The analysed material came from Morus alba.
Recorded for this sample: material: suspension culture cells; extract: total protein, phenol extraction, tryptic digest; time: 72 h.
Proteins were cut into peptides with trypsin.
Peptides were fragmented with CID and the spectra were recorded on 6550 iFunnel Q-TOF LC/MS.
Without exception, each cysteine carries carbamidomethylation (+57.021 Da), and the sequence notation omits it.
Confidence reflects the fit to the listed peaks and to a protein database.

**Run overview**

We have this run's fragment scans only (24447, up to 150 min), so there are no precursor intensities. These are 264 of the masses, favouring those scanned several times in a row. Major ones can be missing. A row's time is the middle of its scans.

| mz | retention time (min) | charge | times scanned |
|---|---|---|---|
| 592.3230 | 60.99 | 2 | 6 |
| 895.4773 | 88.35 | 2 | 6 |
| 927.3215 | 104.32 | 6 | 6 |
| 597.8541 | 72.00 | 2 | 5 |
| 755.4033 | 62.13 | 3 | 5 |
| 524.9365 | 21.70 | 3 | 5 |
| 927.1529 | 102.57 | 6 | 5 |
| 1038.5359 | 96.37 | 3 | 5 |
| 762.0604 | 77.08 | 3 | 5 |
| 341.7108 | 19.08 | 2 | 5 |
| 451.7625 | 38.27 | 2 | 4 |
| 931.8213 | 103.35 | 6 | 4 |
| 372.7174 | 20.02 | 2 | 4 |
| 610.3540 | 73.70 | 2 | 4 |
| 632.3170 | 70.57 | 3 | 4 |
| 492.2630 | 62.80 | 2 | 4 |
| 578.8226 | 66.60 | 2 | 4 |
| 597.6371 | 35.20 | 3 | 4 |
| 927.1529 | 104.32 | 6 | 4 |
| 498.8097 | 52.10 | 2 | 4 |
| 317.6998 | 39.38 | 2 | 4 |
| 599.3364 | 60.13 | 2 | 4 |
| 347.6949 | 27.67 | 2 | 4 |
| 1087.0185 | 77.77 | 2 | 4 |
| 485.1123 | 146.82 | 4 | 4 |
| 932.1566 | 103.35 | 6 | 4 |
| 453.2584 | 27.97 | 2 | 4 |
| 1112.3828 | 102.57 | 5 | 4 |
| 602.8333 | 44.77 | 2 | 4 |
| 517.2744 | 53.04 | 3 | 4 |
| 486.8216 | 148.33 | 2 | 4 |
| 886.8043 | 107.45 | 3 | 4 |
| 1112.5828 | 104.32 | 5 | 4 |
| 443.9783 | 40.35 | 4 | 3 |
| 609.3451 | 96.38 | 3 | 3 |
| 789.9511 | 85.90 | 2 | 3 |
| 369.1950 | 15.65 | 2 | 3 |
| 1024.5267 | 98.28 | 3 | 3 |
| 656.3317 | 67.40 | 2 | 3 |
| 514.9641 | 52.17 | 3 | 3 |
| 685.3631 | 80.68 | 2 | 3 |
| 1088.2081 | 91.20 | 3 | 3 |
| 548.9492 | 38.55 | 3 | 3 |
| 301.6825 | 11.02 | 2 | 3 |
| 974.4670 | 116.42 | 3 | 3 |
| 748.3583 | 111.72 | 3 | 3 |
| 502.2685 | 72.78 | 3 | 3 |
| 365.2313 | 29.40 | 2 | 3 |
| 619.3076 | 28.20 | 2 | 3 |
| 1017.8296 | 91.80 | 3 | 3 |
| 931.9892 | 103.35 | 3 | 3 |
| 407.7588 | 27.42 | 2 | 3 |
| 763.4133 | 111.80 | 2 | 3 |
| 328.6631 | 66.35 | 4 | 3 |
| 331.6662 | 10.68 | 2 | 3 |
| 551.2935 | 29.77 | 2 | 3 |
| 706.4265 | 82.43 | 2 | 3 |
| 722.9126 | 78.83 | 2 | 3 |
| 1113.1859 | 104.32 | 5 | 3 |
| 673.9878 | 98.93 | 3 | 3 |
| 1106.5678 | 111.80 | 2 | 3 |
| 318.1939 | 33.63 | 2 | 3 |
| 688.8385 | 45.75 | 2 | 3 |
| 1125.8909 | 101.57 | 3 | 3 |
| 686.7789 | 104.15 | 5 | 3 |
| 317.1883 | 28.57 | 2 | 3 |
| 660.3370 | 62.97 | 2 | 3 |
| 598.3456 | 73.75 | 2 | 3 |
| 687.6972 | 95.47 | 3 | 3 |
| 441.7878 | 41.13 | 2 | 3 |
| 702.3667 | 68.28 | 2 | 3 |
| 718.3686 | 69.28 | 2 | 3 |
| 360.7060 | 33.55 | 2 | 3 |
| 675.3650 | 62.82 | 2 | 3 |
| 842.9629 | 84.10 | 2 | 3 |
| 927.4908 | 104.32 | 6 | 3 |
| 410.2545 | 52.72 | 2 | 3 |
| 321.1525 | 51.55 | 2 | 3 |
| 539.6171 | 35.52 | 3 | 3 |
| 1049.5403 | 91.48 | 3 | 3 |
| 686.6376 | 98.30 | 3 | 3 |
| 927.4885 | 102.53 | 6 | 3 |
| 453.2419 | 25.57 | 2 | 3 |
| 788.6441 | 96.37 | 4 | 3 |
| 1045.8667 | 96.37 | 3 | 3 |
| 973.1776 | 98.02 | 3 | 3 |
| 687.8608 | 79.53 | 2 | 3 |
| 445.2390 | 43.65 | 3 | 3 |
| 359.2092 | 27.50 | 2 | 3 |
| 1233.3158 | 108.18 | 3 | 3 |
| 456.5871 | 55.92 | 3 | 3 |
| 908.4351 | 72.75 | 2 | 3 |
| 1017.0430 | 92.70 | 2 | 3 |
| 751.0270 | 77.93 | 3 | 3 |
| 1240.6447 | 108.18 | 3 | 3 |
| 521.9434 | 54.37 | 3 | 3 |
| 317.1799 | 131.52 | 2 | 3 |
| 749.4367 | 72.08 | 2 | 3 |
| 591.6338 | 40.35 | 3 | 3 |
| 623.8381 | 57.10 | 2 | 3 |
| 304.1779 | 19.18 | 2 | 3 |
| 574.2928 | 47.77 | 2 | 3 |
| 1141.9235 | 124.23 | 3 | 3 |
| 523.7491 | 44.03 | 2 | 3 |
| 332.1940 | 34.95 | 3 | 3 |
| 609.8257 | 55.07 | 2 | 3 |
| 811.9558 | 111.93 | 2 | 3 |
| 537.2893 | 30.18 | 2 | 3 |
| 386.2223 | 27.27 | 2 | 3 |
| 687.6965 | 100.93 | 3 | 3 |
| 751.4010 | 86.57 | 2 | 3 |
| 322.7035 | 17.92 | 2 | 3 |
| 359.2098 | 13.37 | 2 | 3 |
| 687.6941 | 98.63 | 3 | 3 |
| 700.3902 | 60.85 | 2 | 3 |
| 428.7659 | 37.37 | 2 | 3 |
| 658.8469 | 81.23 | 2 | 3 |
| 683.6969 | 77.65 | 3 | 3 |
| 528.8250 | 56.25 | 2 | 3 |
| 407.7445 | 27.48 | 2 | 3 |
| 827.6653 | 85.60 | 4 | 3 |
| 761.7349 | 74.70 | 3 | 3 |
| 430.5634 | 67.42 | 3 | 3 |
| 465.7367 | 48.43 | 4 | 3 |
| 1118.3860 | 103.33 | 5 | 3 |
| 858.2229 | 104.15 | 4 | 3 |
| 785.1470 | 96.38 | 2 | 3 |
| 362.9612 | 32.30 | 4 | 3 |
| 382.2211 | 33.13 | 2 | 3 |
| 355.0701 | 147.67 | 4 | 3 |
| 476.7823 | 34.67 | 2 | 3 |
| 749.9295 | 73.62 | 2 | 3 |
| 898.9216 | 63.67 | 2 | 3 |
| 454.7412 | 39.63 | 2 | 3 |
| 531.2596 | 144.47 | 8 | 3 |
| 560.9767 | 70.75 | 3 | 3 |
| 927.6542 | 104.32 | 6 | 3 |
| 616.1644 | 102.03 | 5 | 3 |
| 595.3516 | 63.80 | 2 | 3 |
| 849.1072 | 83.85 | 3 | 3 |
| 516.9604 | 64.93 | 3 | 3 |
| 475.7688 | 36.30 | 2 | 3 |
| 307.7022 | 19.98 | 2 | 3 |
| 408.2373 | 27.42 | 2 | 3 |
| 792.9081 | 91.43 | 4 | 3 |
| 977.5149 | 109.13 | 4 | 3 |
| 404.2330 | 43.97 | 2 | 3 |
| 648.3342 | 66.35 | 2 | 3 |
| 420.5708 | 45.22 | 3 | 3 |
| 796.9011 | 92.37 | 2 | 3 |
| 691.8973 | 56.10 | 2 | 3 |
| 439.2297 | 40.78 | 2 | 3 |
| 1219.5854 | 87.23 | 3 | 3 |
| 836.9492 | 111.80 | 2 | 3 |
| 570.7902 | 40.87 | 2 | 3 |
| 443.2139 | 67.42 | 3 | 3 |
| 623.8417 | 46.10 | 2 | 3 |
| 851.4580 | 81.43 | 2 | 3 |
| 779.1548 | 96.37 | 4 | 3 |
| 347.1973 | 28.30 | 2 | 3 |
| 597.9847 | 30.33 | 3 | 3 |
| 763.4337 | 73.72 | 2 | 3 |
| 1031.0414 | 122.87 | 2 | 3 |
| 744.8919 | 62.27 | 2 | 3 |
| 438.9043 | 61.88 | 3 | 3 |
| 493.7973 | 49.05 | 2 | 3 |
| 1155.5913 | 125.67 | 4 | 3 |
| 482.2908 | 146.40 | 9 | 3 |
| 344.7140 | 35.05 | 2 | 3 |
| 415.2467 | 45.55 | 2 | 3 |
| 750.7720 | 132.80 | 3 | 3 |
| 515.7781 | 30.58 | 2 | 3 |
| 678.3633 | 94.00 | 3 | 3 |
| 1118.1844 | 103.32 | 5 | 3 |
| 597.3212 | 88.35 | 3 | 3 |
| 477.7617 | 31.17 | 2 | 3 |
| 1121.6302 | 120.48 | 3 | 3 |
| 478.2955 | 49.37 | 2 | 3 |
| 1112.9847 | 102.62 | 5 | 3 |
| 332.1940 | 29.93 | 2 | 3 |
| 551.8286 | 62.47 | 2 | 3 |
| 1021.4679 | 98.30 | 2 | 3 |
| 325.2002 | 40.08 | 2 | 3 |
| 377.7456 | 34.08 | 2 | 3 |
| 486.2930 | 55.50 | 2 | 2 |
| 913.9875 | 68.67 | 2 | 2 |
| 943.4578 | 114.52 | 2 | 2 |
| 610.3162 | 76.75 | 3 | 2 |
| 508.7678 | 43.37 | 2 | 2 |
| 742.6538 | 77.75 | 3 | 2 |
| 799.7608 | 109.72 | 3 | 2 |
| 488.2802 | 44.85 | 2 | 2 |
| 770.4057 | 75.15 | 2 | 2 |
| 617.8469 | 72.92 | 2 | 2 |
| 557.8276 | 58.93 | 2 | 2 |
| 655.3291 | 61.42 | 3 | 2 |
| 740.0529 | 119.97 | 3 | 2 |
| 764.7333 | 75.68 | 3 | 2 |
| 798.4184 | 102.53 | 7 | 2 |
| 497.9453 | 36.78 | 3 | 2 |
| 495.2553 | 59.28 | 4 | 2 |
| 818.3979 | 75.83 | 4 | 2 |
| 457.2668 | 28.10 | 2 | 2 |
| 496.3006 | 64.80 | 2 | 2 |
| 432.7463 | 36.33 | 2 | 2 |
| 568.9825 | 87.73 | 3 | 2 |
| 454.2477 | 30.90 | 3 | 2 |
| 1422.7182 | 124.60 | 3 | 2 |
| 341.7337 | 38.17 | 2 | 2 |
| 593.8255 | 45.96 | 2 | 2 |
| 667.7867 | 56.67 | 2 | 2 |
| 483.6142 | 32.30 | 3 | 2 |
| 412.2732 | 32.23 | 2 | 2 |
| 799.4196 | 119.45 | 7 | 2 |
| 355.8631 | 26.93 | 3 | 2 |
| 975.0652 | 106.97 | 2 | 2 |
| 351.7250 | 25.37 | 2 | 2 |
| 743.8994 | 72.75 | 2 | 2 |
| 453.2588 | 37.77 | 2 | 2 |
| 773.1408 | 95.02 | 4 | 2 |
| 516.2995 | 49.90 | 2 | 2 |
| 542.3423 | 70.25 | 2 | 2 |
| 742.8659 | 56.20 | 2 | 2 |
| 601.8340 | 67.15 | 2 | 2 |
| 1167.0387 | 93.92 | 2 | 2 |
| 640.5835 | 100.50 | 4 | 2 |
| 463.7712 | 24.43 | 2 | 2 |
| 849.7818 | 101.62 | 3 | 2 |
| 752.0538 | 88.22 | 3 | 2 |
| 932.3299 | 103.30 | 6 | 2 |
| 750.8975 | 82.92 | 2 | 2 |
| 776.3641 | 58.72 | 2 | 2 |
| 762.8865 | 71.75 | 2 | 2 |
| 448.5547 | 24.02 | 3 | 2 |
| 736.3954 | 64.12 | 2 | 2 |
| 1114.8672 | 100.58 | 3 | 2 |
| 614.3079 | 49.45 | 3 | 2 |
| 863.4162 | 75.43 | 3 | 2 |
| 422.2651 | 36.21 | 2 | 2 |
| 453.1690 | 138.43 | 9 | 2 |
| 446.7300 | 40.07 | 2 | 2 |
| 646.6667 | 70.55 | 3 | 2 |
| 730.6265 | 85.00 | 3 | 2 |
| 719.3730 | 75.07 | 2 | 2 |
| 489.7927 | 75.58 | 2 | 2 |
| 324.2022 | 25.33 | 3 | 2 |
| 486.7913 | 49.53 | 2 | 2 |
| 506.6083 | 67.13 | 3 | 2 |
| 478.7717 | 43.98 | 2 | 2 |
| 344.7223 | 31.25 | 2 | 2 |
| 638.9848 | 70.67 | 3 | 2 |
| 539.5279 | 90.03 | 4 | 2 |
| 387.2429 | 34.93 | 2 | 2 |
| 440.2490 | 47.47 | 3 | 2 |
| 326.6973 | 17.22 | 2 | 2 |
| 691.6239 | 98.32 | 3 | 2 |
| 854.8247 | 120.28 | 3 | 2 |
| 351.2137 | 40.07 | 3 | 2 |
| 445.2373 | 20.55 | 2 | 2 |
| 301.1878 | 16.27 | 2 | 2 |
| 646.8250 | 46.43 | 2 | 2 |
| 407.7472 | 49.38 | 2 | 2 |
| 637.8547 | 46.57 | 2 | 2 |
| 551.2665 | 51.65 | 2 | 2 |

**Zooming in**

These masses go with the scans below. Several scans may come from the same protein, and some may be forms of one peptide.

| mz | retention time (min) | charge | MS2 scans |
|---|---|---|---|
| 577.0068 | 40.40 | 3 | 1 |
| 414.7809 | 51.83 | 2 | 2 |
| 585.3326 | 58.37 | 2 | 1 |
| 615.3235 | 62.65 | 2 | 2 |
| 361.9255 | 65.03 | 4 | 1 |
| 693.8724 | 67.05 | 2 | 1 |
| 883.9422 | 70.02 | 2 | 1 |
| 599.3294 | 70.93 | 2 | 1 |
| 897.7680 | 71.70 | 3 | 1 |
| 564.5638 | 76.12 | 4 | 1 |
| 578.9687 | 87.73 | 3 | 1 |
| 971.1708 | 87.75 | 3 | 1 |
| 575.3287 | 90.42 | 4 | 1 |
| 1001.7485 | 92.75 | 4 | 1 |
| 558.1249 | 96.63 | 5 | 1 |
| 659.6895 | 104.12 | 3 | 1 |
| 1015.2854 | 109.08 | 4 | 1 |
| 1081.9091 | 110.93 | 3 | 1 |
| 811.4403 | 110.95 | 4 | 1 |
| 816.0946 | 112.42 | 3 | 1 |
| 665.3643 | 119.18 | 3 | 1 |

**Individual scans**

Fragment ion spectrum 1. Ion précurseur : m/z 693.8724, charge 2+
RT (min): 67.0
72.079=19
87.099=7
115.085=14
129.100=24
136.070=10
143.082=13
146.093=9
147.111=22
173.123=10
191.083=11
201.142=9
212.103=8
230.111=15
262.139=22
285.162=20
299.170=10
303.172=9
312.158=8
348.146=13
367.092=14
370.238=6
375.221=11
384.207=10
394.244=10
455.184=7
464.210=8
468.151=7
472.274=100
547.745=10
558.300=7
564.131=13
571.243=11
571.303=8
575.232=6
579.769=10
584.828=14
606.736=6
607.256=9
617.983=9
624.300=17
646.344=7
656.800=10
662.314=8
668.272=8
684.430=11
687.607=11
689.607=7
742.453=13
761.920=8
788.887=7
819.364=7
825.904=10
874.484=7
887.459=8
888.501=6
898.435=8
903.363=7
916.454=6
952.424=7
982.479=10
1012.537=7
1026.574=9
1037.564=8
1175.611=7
Peaks accounted for:
147.111,y1
262.139,y2
375.221,y3
472.274,y4
684.430,y6
1026.574,y9
143.082,b2
230.111,b3
129.100,y1-H2O
212.103,b3-H2O
571.243,b6-H2O
898.435,b9-NH3
115.085,a2
72.079,imm(V)
Proposed sequence: AASMDLNLVPIDK
Confidence: very strong
Source protein: Arogenate dehydratase (L484_008978, W9R3D1, Morus notabilis)

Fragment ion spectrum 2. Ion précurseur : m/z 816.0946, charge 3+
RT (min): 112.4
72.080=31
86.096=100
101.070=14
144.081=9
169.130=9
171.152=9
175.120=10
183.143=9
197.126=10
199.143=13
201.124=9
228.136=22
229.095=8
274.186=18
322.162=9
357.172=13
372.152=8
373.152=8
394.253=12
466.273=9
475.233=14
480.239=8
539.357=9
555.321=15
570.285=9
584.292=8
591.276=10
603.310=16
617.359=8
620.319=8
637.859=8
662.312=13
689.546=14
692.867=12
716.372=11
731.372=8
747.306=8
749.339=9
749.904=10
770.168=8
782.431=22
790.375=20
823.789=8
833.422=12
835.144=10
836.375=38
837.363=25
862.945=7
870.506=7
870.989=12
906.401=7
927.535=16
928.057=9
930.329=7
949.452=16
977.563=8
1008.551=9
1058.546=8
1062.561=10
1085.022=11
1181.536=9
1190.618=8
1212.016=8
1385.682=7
Peaks accounted for:
175.120,y1
274.186,y2
591.276,y5
662.312,y6
749.339,y7
836.375,y8
949.452,y9
475.233,y9++
1062.561,y10
1190.618,y11
199.143,b2
555.321,b5
782.431,b8
171.152,a2
201.124,int. LS
228.136,int. VQ
372.152,int. DQGA
72.080,imm(V)
86.096,imm(L/I)
101.070,imm(Q)
Proposed sequence: VVIDQGAVPMFVQLLSSASDDVR
Confidence: very strong
Source protein: Importin subunit alpha (L484_005600, W9R2W6, Morus notabilis)

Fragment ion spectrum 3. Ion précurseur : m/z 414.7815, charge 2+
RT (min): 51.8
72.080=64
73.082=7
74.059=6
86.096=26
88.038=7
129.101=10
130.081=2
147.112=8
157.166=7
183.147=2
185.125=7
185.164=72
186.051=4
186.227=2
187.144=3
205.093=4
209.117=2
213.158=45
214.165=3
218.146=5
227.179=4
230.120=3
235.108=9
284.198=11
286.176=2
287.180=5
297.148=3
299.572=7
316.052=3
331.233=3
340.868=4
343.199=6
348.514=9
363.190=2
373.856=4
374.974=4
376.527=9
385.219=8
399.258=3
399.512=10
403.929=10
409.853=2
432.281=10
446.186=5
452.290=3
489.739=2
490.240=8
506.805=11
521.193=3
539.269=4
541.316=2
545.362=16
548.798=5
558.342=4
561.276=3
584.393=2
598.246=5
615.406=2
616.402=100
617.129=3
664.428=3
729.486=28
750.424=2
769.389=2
Peaks accounted for:
147.112,y1
218.146,y2
331.233,y3
432.281,y4
545.362,y5
616.402,y6
729.486,y7
213.158,b2
284.198,b3
129.101,y1-H2O
664.428,b7-H2O
185.164,a2
286.176,int. ALT
399.258,int. LALT
72.080,imm(V)
74.059,imm(T)
86.096,imm(L/I)
73.082,imm(V) M+1
Proposed sequence: VLALTLAK
Confidence: very strong
Source protein: Ureidoglycolate hydrolase (L484_016363, W9QEA9, Morus notabilis)

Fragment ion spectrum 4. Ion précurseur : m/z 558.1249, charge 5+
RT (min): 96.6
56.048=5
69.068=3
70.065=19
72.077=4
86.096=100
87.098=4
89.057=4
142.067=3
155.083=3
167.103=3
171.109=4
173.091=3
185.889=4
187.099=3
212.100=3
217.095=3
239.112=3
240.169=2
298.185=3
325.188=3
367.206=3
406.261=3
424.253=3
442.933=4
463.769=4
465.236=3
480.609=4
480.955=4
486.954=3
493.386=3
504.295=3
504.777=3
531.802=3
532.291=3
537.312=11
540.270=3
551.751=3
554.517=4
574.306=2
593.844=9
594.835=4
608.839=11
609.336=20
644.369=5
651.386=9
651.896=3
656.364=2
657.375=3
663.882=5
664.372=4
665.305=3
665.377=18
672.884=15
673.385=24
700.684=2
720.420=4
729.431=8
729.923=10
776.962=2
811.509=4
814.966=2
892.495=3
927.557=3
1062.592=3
Peaks accounted for:
811.509,y7
406.261,y7++
463.769,y8++
537.312,y9++
593.844,y10++
644.369,y11++
672.884,y12++
729.431,y13++
239.112,b2
367.206,b3
664.372,b6
892.495,b8
1062.592,b10
531.802,b10++
608.839,b12++
665.377,b13++
663.882,y12-H2O++
720.420,y13-H2O++
776.962,y14-H2O++
656.364,b13-H2O++
554.517,precursor-H2O^5
155.083,int. GP
212.100,int. GPG
325.188,int. LGPG
70.065,imm(P)
86.096,imm(L/I)
87.098,imm(L/I) M+1
673.385,y12++ M+1
Proposed sequence: THKPLSVELGPGILGTIFDGIQRPLK
Confidence: very strong
Source protein: V-type proton ATPase catalytic subunit A (L484_003800, W9S238, Morus notabilis)

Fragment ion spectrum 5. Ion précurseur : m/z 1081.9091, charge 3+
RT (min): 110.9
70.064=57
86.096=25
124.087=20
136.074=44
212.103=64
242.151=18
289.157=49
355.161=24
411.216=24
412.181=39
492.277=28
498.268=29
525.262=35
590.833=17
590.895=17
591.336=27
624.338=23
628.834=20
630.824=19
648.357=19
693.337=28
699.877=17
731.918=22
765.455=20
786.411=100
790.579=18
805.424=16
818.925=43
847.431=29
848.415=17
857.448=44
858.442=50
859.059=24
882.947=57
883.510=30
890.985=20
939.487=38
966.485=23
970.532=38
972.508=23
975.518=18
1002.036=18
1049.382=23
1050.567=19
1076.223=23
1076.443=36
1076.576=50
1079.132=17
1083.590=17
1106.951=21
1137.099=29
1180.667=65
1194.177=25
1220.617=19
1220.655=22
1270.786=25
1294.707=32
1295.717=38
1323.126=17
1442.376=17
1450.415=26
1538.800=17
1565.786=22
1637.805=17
Peaks accounted for:
289.157,y2
786.411,y7
857.448,y8
970.532,y9
1180.667,y11
590.833,y11++
1294.707,y12
212.103,b2
412.181,b4
525.262,b5
624.338,b6
1050.567,b10
1565.786,b15
818.925,b16++
847.431,b17++
882.947,b18++
939.487,b19++
1137.099,b23++
628.834,b12-H2O++
966.485,b20-NH3++
1220.655,b25-NH3++
242.151,int. GAL
70.064,imm(P)
86.096,imm(L/I)
136.074,imm(Y)
591.336,y11++ M+1
1295.717,y12 M+1
Proposed sequence: NPEALVLEAIHSAGYAGALANPLLAPESAINR picked at isotope +1
Confidence: strong
Source protein: Complex III subunit II (a-MPP, Q948V5, Morus alba)

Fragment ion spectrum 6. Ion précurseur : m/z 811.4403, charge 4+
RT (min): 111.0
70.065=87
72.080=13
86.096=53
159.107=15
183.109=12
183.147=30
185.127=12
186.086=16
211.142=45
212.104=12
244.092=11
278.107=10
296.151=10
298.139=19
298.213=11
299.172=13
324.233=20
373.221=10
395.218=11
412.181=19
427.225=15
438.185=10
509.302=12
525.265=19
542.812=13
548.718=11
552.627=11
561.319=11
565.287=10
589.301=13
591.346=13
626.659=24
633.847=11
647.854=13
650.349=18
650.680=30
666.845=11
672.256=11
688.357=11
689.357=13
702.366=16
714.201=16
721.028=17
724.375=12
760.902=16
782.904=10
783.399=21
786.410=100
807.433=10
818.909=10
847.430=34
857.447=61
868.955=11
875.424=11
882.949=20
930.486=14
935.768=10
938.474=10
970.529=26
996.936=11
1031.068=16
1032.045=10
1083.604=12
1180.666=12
Peaks accounted for:
689.357,y6
786.410,y7
857.447,y8
970.529,y9
1083.604,y10
1180.666,y11
647.854,y12++
212.104,b2
412.181,b4
525.265,b5
783.399,b15++
847.430,b17++
882.949,b18++
930.486,b19-H2O++
183.147,int. PL-CO
185.127,int. AL
186.086,int. AN
211.142,int. PL
298.139,int. PEA
298.213,int. LLA
299.172,int. LAN
70.065,imm(P)
72.080,imm(V)
86.096,imm(L/I)
Proposed sequence: NPEALVLEAIHSAGYAGALANPLLAPESAINR
Confidence: strong
Source protein: Complex III subunit II (a-MPP, Q948V5, Morus alba)

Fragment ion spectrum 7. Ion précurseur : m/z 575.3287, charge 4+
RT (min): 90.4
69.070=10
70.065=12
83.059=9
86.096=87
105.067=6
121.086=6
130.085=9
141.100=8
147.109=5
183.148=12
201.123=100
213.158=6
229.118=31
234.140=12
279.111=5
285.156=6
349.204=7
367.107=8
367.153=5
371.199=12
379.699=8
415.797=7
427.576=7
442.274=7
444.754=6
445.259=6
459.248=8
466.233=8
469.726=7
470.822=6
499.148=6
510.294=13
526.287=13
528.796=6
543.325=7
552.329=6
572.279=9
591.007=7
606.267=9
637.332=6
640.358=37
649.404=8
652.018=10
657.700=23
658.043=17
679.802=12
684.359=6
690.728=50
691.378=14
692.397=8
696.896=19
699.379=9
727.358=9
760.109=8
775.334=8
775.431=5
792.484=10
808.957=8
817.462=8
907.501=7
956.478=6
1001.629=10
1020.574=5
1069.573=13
Peaks accounted for:
371.199,y3
956.478,y8
1069.573,y9
640.358,y11++
696.896,y12++
817.462,y15++
591.007,y16+++
657.700,y18+++
690.728,y19+++
229.118,b2
510.294,b10++
130.085,y1-NH3
526.287,y9-H2O++
808.957,y15-NH3++
444.754,b9-H2O++
201.123,a2
213.158,int. LV
70.065,imm(P)
86.096,imm(L/I)
445.259,b9-H2O++ M+1
Proposed sequence: DLVLSHGALIPLLTQLNEHSK
Confidence: strong
Source protein: Importin subunit alpha (L484_005600, W9R2W6, Morus notabilis)

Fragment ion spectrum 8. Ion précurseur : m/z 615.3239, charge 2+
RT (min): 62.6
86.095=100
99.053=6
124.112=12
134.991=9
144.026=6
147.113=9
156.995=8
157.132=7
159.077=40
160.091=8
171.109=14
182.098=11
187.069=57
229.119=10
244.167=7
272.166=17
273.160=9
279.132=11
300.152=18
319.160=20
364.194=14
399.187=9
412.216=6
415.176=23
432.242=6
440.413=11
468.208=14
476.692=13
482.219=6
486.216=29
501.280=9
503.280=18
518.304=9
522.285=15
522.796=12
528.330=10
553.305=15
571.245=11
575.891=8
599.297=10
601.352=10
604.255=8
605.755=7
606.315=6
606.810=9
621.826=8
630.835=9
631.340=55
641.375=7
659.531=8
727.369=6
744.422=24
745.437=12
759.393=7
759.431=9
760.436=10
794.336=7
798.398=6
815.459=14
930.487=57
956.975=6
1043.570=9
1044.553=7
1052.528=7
Peaks accounted for:
147.113,y1
319.160,y3
432.242,y4
503.280,y5
631.340,y6
744.422,y7
815.459,y8
930.487,y9
1043.570,y10
522.285,y10++
187.069,b2
300.152,b3
415.176,b4
486.216,b5
599.297,b6
727.369,b7
798.398,b8
468.208,b5-H2O
159.077,a2
606.315,precursor-H2O++
606.810,precursor-NH3++
229.119,int. LD
86.095,imm(L/I)
Proposed sequence: DALDAIQALDGK
Confidence: very strong
Source protein: Serine/arginine-rich splicing factor 7 (L484_027802, W9RD44, Morus notabilis)

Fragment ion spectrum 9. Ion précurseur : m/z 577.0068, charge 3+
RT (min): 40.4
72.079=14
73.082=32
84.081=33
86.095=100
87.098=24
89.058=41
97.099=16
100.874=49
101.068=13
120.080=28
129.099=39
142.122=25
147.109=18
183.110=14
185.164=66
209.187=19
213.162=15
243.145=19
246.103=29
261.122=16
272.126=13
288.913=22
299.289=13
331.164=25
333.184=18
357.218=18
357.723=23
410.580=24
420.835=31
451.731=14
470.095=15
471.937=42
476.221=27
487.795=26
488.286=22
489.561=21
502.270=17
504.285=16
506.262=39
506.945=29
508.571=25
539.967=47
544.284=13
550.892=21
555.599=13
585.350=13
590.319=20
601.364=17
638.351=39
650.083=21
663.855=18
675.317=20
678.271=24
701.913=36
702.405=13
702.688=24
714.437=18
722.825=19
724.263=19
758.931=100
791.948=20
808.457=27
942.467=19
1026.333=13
Peaks accounted for:
601.364,y5
714.437,y6
357.723,y6++
487.795,y8++
701.913,y12++
758.931,y13++
808.457,y14++
213.162,b2
791.948,b14++
357.218,y3-NH3
185.164,a2
72.079,imm(V)
84.081,imm(K-NH3)
86.095,imm(L/I)
87.098,imm(L/I) M+1
Proposed sequence: IVNKDGKPYIQVNIK
Confidence: very strong
Source protein: Luminal-binding protein 5 (L484_007819, W9RWI9, Morus notabilis)

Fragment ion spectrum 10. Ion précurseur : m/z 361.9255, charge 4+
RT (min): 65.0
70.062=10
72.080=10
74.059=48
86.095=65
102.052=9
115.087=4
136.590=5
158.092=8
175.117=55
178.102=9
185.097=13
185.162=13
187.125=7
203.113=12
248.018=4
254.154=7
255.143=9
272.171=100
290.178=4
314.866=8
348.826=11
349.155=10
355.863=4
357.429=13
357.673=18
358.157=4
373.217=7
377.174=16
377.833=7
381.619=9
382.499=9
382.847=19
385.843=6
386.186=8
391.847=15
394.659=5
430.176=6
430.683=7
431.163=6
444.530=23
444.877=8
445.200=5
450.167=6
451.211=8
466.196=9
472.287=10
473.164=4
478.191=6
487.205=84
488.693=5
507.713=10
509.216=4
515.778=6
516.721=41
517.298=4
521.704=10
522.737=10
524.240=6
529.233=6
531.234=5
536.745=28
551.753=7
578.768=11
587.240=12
Peaks accounted for: no ion series assigned
Proposed sequence: unidentified

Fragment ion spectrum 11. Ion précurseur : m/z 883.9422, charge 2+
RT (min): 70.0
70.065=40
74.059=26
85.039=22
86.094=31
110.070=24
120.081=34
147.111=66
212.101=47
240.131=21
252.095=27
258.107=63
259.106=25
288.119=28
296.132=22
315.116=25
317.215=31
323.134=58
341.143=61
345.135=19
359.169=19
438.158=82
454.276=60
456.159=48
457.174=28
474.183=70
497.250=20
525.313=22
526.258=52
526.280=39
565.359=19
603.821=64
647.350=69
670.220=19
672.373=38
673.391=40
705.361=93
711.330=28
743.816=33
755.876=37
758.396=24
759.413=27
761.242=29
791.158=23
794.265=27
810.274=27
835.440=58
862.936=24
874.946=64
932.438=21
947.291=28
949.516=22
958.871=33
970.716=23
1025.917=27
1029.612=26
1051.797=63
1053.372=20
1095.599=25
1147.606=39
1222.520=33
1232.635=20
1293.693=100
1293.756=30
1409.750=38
Peaks accounted for:
147.111,y1
317.215,y3
454.276,y4
525.313,y5
672.373,y6
835.440,y7
1095.599,y9
1293.693,y11
647.350,y11++
258.107,b3
474.183,b5
932.438,b9
341.143,b4-H2O
874.946,precursor-H2O++
288.119,int. ATD
70.065,imm(P)
74.059,imm(T)
86.094,imm(L/I)
110.070,imm(H)
120.081,imm(F)
Proposed sequence: EGATDPTFIYFAHGLK
Confidence: very strong
Source protein: Translationally-controlled tumor protein homolog (L484_023512, W9RVE9, Morus notabilis)

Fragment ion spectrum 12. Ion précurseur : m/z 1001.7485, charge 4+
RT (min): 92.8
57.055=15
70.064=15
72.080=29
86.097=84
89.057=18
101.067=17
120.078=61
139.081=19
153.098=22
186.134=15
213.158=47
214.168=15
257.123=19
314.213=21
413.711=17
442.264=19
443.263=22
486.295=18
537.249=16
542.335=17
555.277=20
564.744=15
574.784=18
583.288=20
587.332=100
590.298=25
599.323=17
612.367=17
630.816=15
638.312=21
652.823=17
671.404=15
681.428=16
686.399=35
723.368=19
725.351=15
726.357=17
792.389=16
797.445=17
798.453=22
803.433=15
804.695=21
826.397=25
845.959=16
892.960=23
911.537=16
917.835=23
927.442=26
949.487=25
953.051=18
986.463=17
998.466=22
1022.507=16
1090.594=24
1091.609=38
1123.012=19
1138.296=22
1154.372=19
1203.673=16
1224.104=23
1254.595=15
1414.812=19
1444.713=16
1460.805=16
Peaks accounted for:
638.312,y6
725.351,y7
826.397,y8
927.442,y9
998.466,y10
213.158,b2
583.288,b10++
792.389,b14++
949.487,b17++
1224.104,b22++
101.067,y2-NH3++
574.784,b10-NH3++
630.816,b11-H2O++
1022.507,b18-NH3++
70.064,imm(P)
72.080,imm(V)
86.097,imm(L/I)
120.078,imm(F)
726.357,y7 M+1
Proposed sequence: VLNNHPQFQSISAFSNIYNNTGIFGIQATTSSDFAAK picked at isotope +1
Confidence: moderate
Runners-up: VLNNHPQFQSISAFSNIYNN[Deamidated]TGIFGIQATTSSDFAAK, very weak
Deamidation and a 13C precursor both add about 1 Da.
Source protein: Complex III subunit II (a-MPP, Q948V5, Morus alba), if the peptide is right

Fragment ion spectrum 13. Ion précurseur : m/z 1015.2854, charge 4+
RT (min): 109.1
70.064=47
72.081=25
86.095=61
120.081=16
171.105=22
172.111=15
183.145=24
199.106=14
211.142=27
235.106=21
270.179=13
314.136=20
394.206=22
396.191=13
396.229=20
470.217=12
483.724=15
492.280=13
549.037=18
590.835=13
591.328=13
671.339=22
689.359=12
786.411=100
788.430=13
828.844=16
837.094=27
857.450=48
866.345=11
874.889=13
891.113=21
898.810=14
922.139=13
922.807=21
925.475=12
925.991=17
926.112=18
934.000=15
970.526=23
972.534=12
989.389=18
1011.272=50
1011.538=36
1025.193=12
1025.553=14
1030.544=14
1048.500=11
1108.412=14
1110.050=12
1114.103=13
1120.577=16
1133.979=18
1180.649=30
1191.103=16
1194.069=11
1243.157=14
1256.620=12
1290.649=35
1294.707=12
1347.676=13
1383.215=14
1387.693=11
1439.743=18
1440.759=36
Relative to scan 6, the neutral mass is about 815.38 Da heavier. Recurring here: scan 6's y6, y7, y8, y9 and y11. Moved by the same mass, divided by the ion's charge: scan 6's b15++ to 1191.103 (b23++ here), b18++ to 1290.649 (b26++ here).
Peaks accounted for:
689.359,y6
786.411,y7
857.450,y8
970.526,y9
1180.649,y11
590.835,y11++
1294.707,y12
1439.743,b14
1191.103,b23++
837.094,b25+++
1290.649,b26++
922.139,b28+++
671.339,y6-H2O
314.136,int. PES
70.064,imm(P)
72.081,imm(V)
86.095,imm(L/I)
Proposed sequence: AEISEASKNPEALVLEAIHSAGYAGALANPLLAPESAINR
Confidence: strong
Source protein: Complex III subunit II (a-MPP, Q948V5, Morus alba)

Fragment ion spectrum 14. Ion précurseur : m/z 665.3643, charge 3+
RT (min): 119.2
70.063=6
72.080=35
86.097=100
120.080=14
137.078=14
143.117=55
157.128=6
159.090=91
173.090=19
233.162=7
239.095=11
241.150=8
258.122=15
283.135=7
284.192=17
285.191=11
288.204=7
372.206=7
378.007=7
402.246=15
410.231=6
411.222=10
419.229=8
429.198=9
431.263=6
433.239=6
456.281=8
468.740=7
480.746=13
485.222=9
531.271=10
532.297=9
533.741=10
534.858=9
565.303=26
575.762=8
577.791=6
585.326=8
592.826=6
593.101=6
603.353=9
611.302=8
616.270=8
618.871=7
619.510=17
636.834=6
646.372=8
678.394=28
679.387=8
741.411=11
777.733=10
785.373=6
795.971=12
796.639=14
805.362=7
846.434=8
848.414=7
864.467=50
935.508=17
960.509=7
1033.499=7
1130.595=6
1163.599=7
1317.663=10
Peaks accounted for:
288.204,y2
402.246,y3
565.303,y4
678.394,y5
864.467,y6
935.508,y7
1163.599,y9
284.192,b3
431.263,b4
603.353,b6
960.509,b9
1130.595,b11
143.117,a2
173.090,int. TA
258.122,int. AW
429.198,int. ALDE
72.080,imm(V)
86.097,imm(L/I)
120.080,imm(F)
159.090,imm(W)
Proposed sequence: GIIFTALDEVAWLYNIR
Confidence: very strong
Source protein: Putative Xaa-Pro aminopeptidase P (L484_009039, W9RAY7, Morus notabilis)

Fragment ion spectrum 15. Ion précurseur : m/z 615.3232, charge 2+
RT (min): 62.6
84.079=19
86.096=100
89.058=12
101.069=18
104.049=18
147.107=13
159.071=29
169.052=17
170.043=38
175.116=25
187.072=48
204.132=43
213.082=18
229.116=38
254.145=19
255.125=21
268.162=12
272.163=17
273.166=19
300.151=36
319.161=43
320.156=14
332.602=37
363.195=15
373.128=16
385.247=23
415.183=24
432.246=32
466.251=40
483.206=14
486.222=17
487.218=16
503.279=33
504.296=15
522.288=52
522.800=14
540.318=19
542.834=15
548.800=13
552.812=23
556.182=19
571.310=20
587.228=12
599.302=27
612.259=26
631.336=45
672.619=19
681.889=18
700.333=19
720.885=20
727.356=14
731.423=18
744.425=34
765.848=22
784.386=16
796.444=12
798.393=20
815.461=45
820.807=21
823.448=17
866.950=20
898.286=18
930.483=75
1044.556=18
Same precursor as scan 8 and at about the same time. The peaks in common include scan 8's y3, y4, y5, y6, y7, y8, y9 and y10++.
Peaks accounted for:
204.132,y2
319.161,y3
432.246,y4
503.279,y5
631.336,y6
744.425,y7
815.461,y8
930.483,y9
522.288,y10++
187.072,b2
300.151,b3
415.183,b4
486.222,b5
599.302,b6
727.356,b7
798.393,b8
548.800,y11-H2O++
272.163,a3
571.310,a6
229.116,int. LD
86.096,imm(L/I)
Proposed sequence: DALDAIQALDGK
Confidence: very strong
Source protein: Serine/arginine-rich splicing factor 7 (L484_027802, W9RD44, Morus notabilis)

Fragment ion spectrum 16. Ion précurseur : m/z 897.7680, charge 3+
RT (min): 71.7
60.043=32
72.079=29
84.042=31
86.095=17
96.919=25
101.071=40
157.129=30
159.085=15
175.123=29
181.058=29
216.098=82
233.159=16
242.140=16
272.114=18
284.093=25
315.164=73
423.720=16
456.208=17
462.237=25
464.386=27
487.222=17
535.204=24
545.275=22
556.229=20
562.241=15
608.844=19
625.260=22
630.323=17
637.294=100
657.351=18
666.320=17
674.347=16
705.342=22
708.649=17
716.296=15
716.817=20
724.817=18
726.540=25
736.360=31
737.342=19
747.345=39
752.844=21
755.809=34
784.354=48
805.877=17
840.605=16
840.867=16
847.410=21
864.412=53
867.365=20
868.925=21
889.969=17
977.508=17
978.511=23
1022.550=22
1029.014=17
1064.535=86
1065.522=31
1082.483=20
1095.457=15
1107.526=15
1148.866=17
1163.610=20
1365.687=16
Peaks accounted for:
637.294,y5
736.360,y6
864.412,y7
977.508,y8
1064.535,y9
1163.610,y10
1365.687,y12
868.925,y15++
216.098,b2
315.164,b3
462.237,b4
847.410,y7-NH3
674.347,y12-H2O++
545.275,b5-H2O
72.079,imm(V)
86.095,imm(L/I)
101.071,imm(Q)
Proposed sequence: SQVFTTYQDQQTTVSIQVFEGER
Confidence: very strong
Source protein: Luminal-binding protein 5 (L484_007819, W9RWI9, Morus notabilis)

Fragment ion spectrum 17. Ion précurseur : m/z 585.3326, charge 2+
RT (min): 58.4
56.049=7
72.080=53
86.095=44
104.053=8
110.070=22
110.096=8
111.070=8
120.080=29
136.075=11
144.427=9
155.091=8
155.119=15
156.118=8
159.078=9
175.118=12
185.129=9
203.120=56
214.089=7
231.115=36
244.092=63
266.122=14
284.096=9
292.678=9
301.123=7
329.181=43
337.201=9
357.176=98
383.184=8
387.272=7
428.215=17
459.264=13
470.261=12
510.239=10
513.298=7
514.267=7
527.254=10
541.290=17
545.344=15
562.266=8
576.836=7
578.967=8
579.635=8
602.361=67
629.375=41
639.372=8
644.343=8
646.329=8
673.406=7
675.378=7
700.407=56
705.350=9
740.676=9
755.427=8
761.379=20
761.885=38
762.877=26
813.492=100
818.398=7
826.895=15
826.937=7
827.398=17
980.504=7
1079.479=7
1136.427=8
Peaks accounted for:
175.118,y1
459.264,y4
629.375,y6
700.407,y7
813.492,y8
244.092,b3
357.176,b4
470.261,b5
541.290,b6
159.078,a2
329.181,a4
513.298,a6
185.129,int. IA
72.080,imm(V)
86.095,imm(L/I)
Proposed sequence: DAGIIAGLNVAR
Confidence: strong
Source protein: Luminal-binding protein 5 (L484_007819, W9RWI9, Morus notabilis)

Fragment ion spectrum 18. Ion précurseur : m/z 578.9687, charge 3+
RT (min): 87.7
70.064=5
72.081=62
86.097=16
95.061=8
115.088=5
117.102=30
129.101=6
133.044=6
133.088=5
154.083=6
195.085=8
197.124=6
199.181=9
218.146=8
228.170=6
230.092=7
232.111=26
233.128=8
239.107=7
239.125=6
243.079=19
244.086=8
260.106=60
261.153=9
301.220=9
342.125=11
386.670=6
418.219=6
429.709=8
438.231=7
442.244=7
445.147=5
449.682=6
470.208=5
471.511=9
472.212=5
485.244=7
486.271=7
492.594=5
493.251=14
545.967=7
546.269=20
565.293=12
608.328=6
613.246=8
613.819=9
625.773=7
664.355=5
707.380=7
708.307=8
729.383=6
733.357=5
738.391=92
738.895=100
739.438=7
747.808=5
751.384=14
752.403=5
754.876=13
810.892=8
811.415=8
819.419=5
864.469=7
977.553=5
Peaks accounted for:
418.219,y3
664.355,y5
751.384,y6
864.469,y7
977.553,y8
608.328,y10++
738.391,y12++
492.594,y12+++
260.106,b2
729.383,y12-H2O++
232.111,a2
70.064,imm(P)
72.081,imm(V)
86.097,imm(L/I)
133.044,imm(C(cam))
738.895,y12++ M+1
Proposed sequence: VCPYTHLLSVFWGR
Confidence: very strong
Source protein: peptide-methionine (S)-S-oxide reductase (L484_018939, W9RJD5, Morus notabilis)

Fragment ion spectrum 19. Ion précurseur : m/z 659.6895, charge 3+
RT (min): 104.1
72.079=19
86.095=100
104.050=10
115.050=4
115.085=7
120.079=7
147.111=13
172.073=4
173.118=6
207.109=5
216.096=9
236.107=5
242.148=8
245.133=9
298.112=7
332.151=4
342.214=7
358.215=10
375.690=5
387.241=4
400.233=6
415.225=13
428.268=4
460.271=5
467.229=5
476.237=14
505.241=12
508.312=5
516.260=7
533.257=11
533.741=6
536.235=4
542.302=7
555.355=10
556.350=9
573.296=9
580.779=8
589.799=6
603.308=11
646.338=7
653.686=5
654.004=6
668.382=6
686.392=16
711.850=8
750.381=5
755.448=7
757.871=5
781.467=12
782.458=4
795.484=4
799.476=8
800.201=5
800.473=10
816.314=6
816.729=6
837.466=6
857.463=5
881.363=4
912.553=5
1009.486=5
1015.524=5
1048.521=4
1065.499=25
Peaks accounted for:
147.111,y1
358.215,y4
415.225,y5
603.308,y7
750.381,y8
375.690,y8++
476.237,y11++
1065.499,y13
533.257,y13++
589.799,y14++
646.338,y15++
711.850,y16++
555.355,b5
686.392,b6
799.476,b7
912.553,b8
467.229,y11-H2O++
580.779,y14-H2O++
668.382,b6-H2O
781.467,b7-H2O
782.458,b7-NH3
653.686,precursor-H2O+++
654.004,precursor-NH3+++
115.050,int. GG
172.073,int. GGG
245.133,int. ML
72.079,imm(V)
86.095,imm(L/I)
104.050,imm(M)
120.079,imm(F)
Proposed sequence: LTVIQMLLGGGGSFSTGGPGK
Confidence: very strong
Source protein: Complex III subunit II (a-MPP, Q948V5, Morus alba)

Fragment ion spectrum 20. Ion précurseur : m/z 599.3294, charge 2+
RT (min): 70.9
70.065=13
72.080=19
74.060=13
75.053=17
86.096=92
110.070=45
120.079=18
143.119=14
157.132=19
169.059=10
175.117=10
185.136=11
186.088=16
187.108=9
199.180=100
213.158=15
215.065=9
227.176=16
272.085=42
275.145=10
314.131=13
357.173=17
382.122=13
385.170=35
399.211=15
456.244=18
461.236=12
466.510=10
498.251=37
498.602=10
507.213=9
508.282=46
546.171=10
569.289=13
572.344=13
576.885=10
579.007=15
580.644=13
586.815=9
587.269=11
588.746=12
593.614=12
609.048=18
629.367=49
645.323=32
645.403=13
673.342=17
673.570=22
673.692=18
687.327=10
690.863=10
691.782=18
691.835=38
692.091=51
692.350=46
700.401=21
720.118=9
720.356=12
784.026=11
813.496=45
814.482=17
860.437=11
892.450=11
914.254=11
Compared with scan 17, this peptide measures about 27.99 Da heavier. Shared peaks include that scan's y1, y6, y7 and y8. Shifted by that mass: that scan's b3 to 272.085, b4 to 385.170, b5 to 498.251, b6 to 569.289.
Peaks accounted for:
175.117,y1
572.344,y5
629.367,y6
700.401,y7
813.496,y8
215.065,b2
272.085,b3
385.170,b4
498.251,b5
569.289,b6
357.173,a4
72.080,imm(V)
86.096,imm(L/I)
Proposed sequence: [Formyl]-DAGIIAGLNVAR
Confidence: strong
Source protein: Luminal-binding protein 5 (L484_007819, W9RWI9, Morus notabilis)

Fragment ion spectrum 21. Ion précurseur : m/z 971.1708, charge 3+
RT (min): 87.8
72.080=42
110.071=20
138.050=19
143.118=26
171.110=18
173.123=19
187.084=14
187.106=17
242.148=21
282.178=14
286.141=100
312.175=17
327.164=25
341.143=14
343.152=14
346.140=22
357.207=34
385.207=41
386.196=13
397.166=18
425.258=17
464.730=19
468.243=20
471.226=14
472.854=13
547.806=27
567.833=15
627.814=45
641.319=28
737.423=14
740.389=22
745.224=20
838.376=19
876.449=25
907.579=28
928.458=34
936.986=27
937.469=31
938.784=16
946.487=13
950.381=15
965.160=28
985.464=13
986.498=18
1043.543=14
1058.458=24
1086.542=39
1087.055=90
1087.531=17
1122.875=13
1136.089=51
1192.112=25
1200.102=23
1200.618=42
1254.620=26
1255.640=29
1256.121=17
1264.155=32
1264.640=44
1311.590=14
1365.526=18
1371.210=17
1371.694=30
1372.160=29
Peaks accounted for:
312.175,y2
425.258,y3
928.458,y7
464.730,y7++
1254.620,y10
627.814,y10++
986.498,y16++
1086.542,y18++
1136.089,y19++
1200.102,y20++
1264.155,y21++
1371.210,y23++
171.110,b2
286.141,b3
385.207,b4
641.319,b6
740.389,b7
1255.640,y21-NH3++
143.118,a2
965.160,precursor-H2O+++
187.106,int. VS
327.164,int. PTQ
341.143,int. PEN
72.080,imm(V)
110.071,imm(H)
Proposed sequence: GIDVQQVSLVINYDLPTQPENYLHR
Confidence: strong
Source protein: RNA helicase (L484_013471, W9QZE3, Morus notabilis)

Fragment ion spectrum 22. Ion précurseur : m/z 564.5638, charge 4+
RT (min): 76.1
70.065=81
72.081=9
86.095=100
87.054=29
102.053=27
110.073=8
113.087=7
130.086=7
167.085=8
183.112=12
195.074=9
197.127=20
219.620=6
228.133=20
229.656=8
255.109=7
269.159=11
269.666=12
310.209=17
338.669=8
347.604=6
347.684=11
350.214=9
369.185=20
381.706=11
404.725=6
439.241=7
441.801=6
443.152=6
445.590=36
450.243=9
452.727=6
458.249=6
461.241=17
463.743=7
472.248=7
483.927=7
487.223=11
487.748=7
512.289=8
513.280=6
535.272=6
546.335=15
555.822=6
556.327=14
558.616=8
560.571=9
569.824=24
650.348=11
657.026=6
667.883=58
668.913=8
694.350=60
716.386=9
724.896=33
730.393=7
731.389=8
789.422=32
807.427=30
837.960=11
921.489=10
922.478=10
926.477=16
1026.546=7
Peaks accounted for:
450.243,y4
789.422,y7
926.477,y8
463.743,y8++
513.280,y9++
569.824,y10++
667.883,y12++
445.590,y12+++
724.896,y13++
369.185,b3
694.350,b6
347.684,b6++
807.427,b7
921.489,b8
461.241,b8++
716.386,y13-NH3++
255.109,b2-NH3
338.669,b6-H2O++
452.727,b8-NH3++
197.127,int. PV
228.133,int. IN
310.209,int. PVI
350.214,int. IVH
546.335,int. PVIVH
650.348,int. PPVEIN
70.065,imm(P)
72.081,imm(V)
86.095,imm(L/I)
87.054,imm(N)
110.073,imm(H)
Proposed sequence: DRPPVEINPVIVHPLEFAGR
Confidence: strong
Source protein: Putative Xaa-Pro aminopeptidase P (L484_009039, W9RAY7, Morus notabilis)

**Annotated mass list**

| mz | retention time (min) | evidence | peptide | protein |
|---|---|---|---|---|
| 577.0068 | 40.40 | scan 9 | IVNKDGKPYIQVNIK | Luminal-binding protein 5 (W9RWI9) |
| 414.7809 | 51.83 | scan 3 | VLALTLAK | Ureidoglycolate hydrolase (W9QEA9) |
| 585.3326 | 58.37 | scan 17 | DAGIIAGLNVAR | Luminal-binding protein 5 (W9RWI9) |
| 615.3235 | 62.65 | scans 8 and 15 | DALDAIQALDGK | Serine/arginine-rich splicing factor 7 (W9RD44) |
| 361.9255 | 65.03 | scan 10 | unknown | - |
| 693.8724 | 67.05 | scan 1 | AASMDLNLVPIDK | Arogenate dehydratase (W9R3D1) |
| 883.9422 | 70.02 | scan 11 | EGATDPTFIYFAHGLK | Translationally-controlled tumor protein homolog (W9RVE9) |
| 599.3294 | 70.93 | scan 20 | [Formyl]-DAGIIAGLNVAR | Luminal-binding protein 5 (W9RWI9) |
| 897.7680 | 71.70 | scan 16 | SQVFTTYQDQQTTVSIQVFEGER | Luminal-binding protein 5 (W9RWI9) |
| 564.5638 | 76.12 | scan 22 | DRPPVEINPVIVHPLEFAGR | Putative Xaa-Pro aminopeptidase P (W9RAY7) |
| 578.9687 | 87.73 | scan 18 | VCPYTHLLSVFWGR | peptide-methionine (S)-S-oxide reductase (W9RJD5) |
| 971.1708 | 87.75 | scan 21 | GIDVQQVSLVINYDLPTQPENYLHR | RNA helicase (W9QZE3) |
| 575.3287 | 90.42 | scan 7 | DLVLSHGALIPLLTQLNEHSK | Importin subunit alpha (W9R2W6) |
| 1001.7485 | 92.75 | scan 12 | VLNNHPQFQSISAFSNIYNNTGIFGIQATTSSDFAAK picked at isotope +1 (uncertain) | a-MPP, if the peptide is right |
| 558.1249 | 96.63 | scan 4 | THKPLSVELGPGILGTIFDGIQRPLK | V-type proton ATPase catalytic subunit A (W9S238) |
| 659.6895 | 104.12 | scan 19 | LTVIQMLLGGGGSFSTGGPGK | a-MPP |
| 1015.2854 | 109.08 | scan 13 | AEISEASKNPEALVLEAIHSAGYAGALANPLLAPESAINR | a-MPP |
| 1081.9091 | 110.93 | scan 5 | NPEALVLEAIHSAGYAGALANPLLAPESAINR picked at isotope +1 | a-MPP |
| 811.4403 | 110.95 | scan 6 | NPEALVLEAIHSAGYAGALANPLLAPESAINR | a-MPP |
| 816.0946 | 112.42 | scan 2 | VVIDQGAVPMFVQLLSSASDDVR | Importin subunit alpha (W9R2W6) |
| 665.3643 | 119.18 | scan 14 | GIIFTALDEVAWLYNIR | Putative Xaa-Pro aminopeptidase P (W9RAY7) |

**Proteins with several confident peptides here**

- Scans 2 and 7: 2 peptides of Importin subunit alpha (L484_005600, W9R2W6, Morus notabilis). These scans cover residues 156-178 and 197-217 of its 840 residues.
- Scans 5, 6, 13 and 19: 3 peptides of Complex III subunit II (a-MPP, Q948V5, Morus alba). These scans cover residues 196-235 and 328-348 of its 506 residues. Scan 12 may belong here too.
- Scans 9, 16, 17 and 20: 3 peptides of Luminal-binding protein 5 (L484_007819, W9RWI9, Morus notabilis). These scans cover residues 126-140, 193-204 and 457-479 of its 667 residues.
- Scans 14 and 22: 2 peptides of Putative Xaa-Pro aminopeptidase P (L484_009039, W9RAY7, Morus notabilis). These scans cover residues 149-168 and 188-204 of its 660 residues.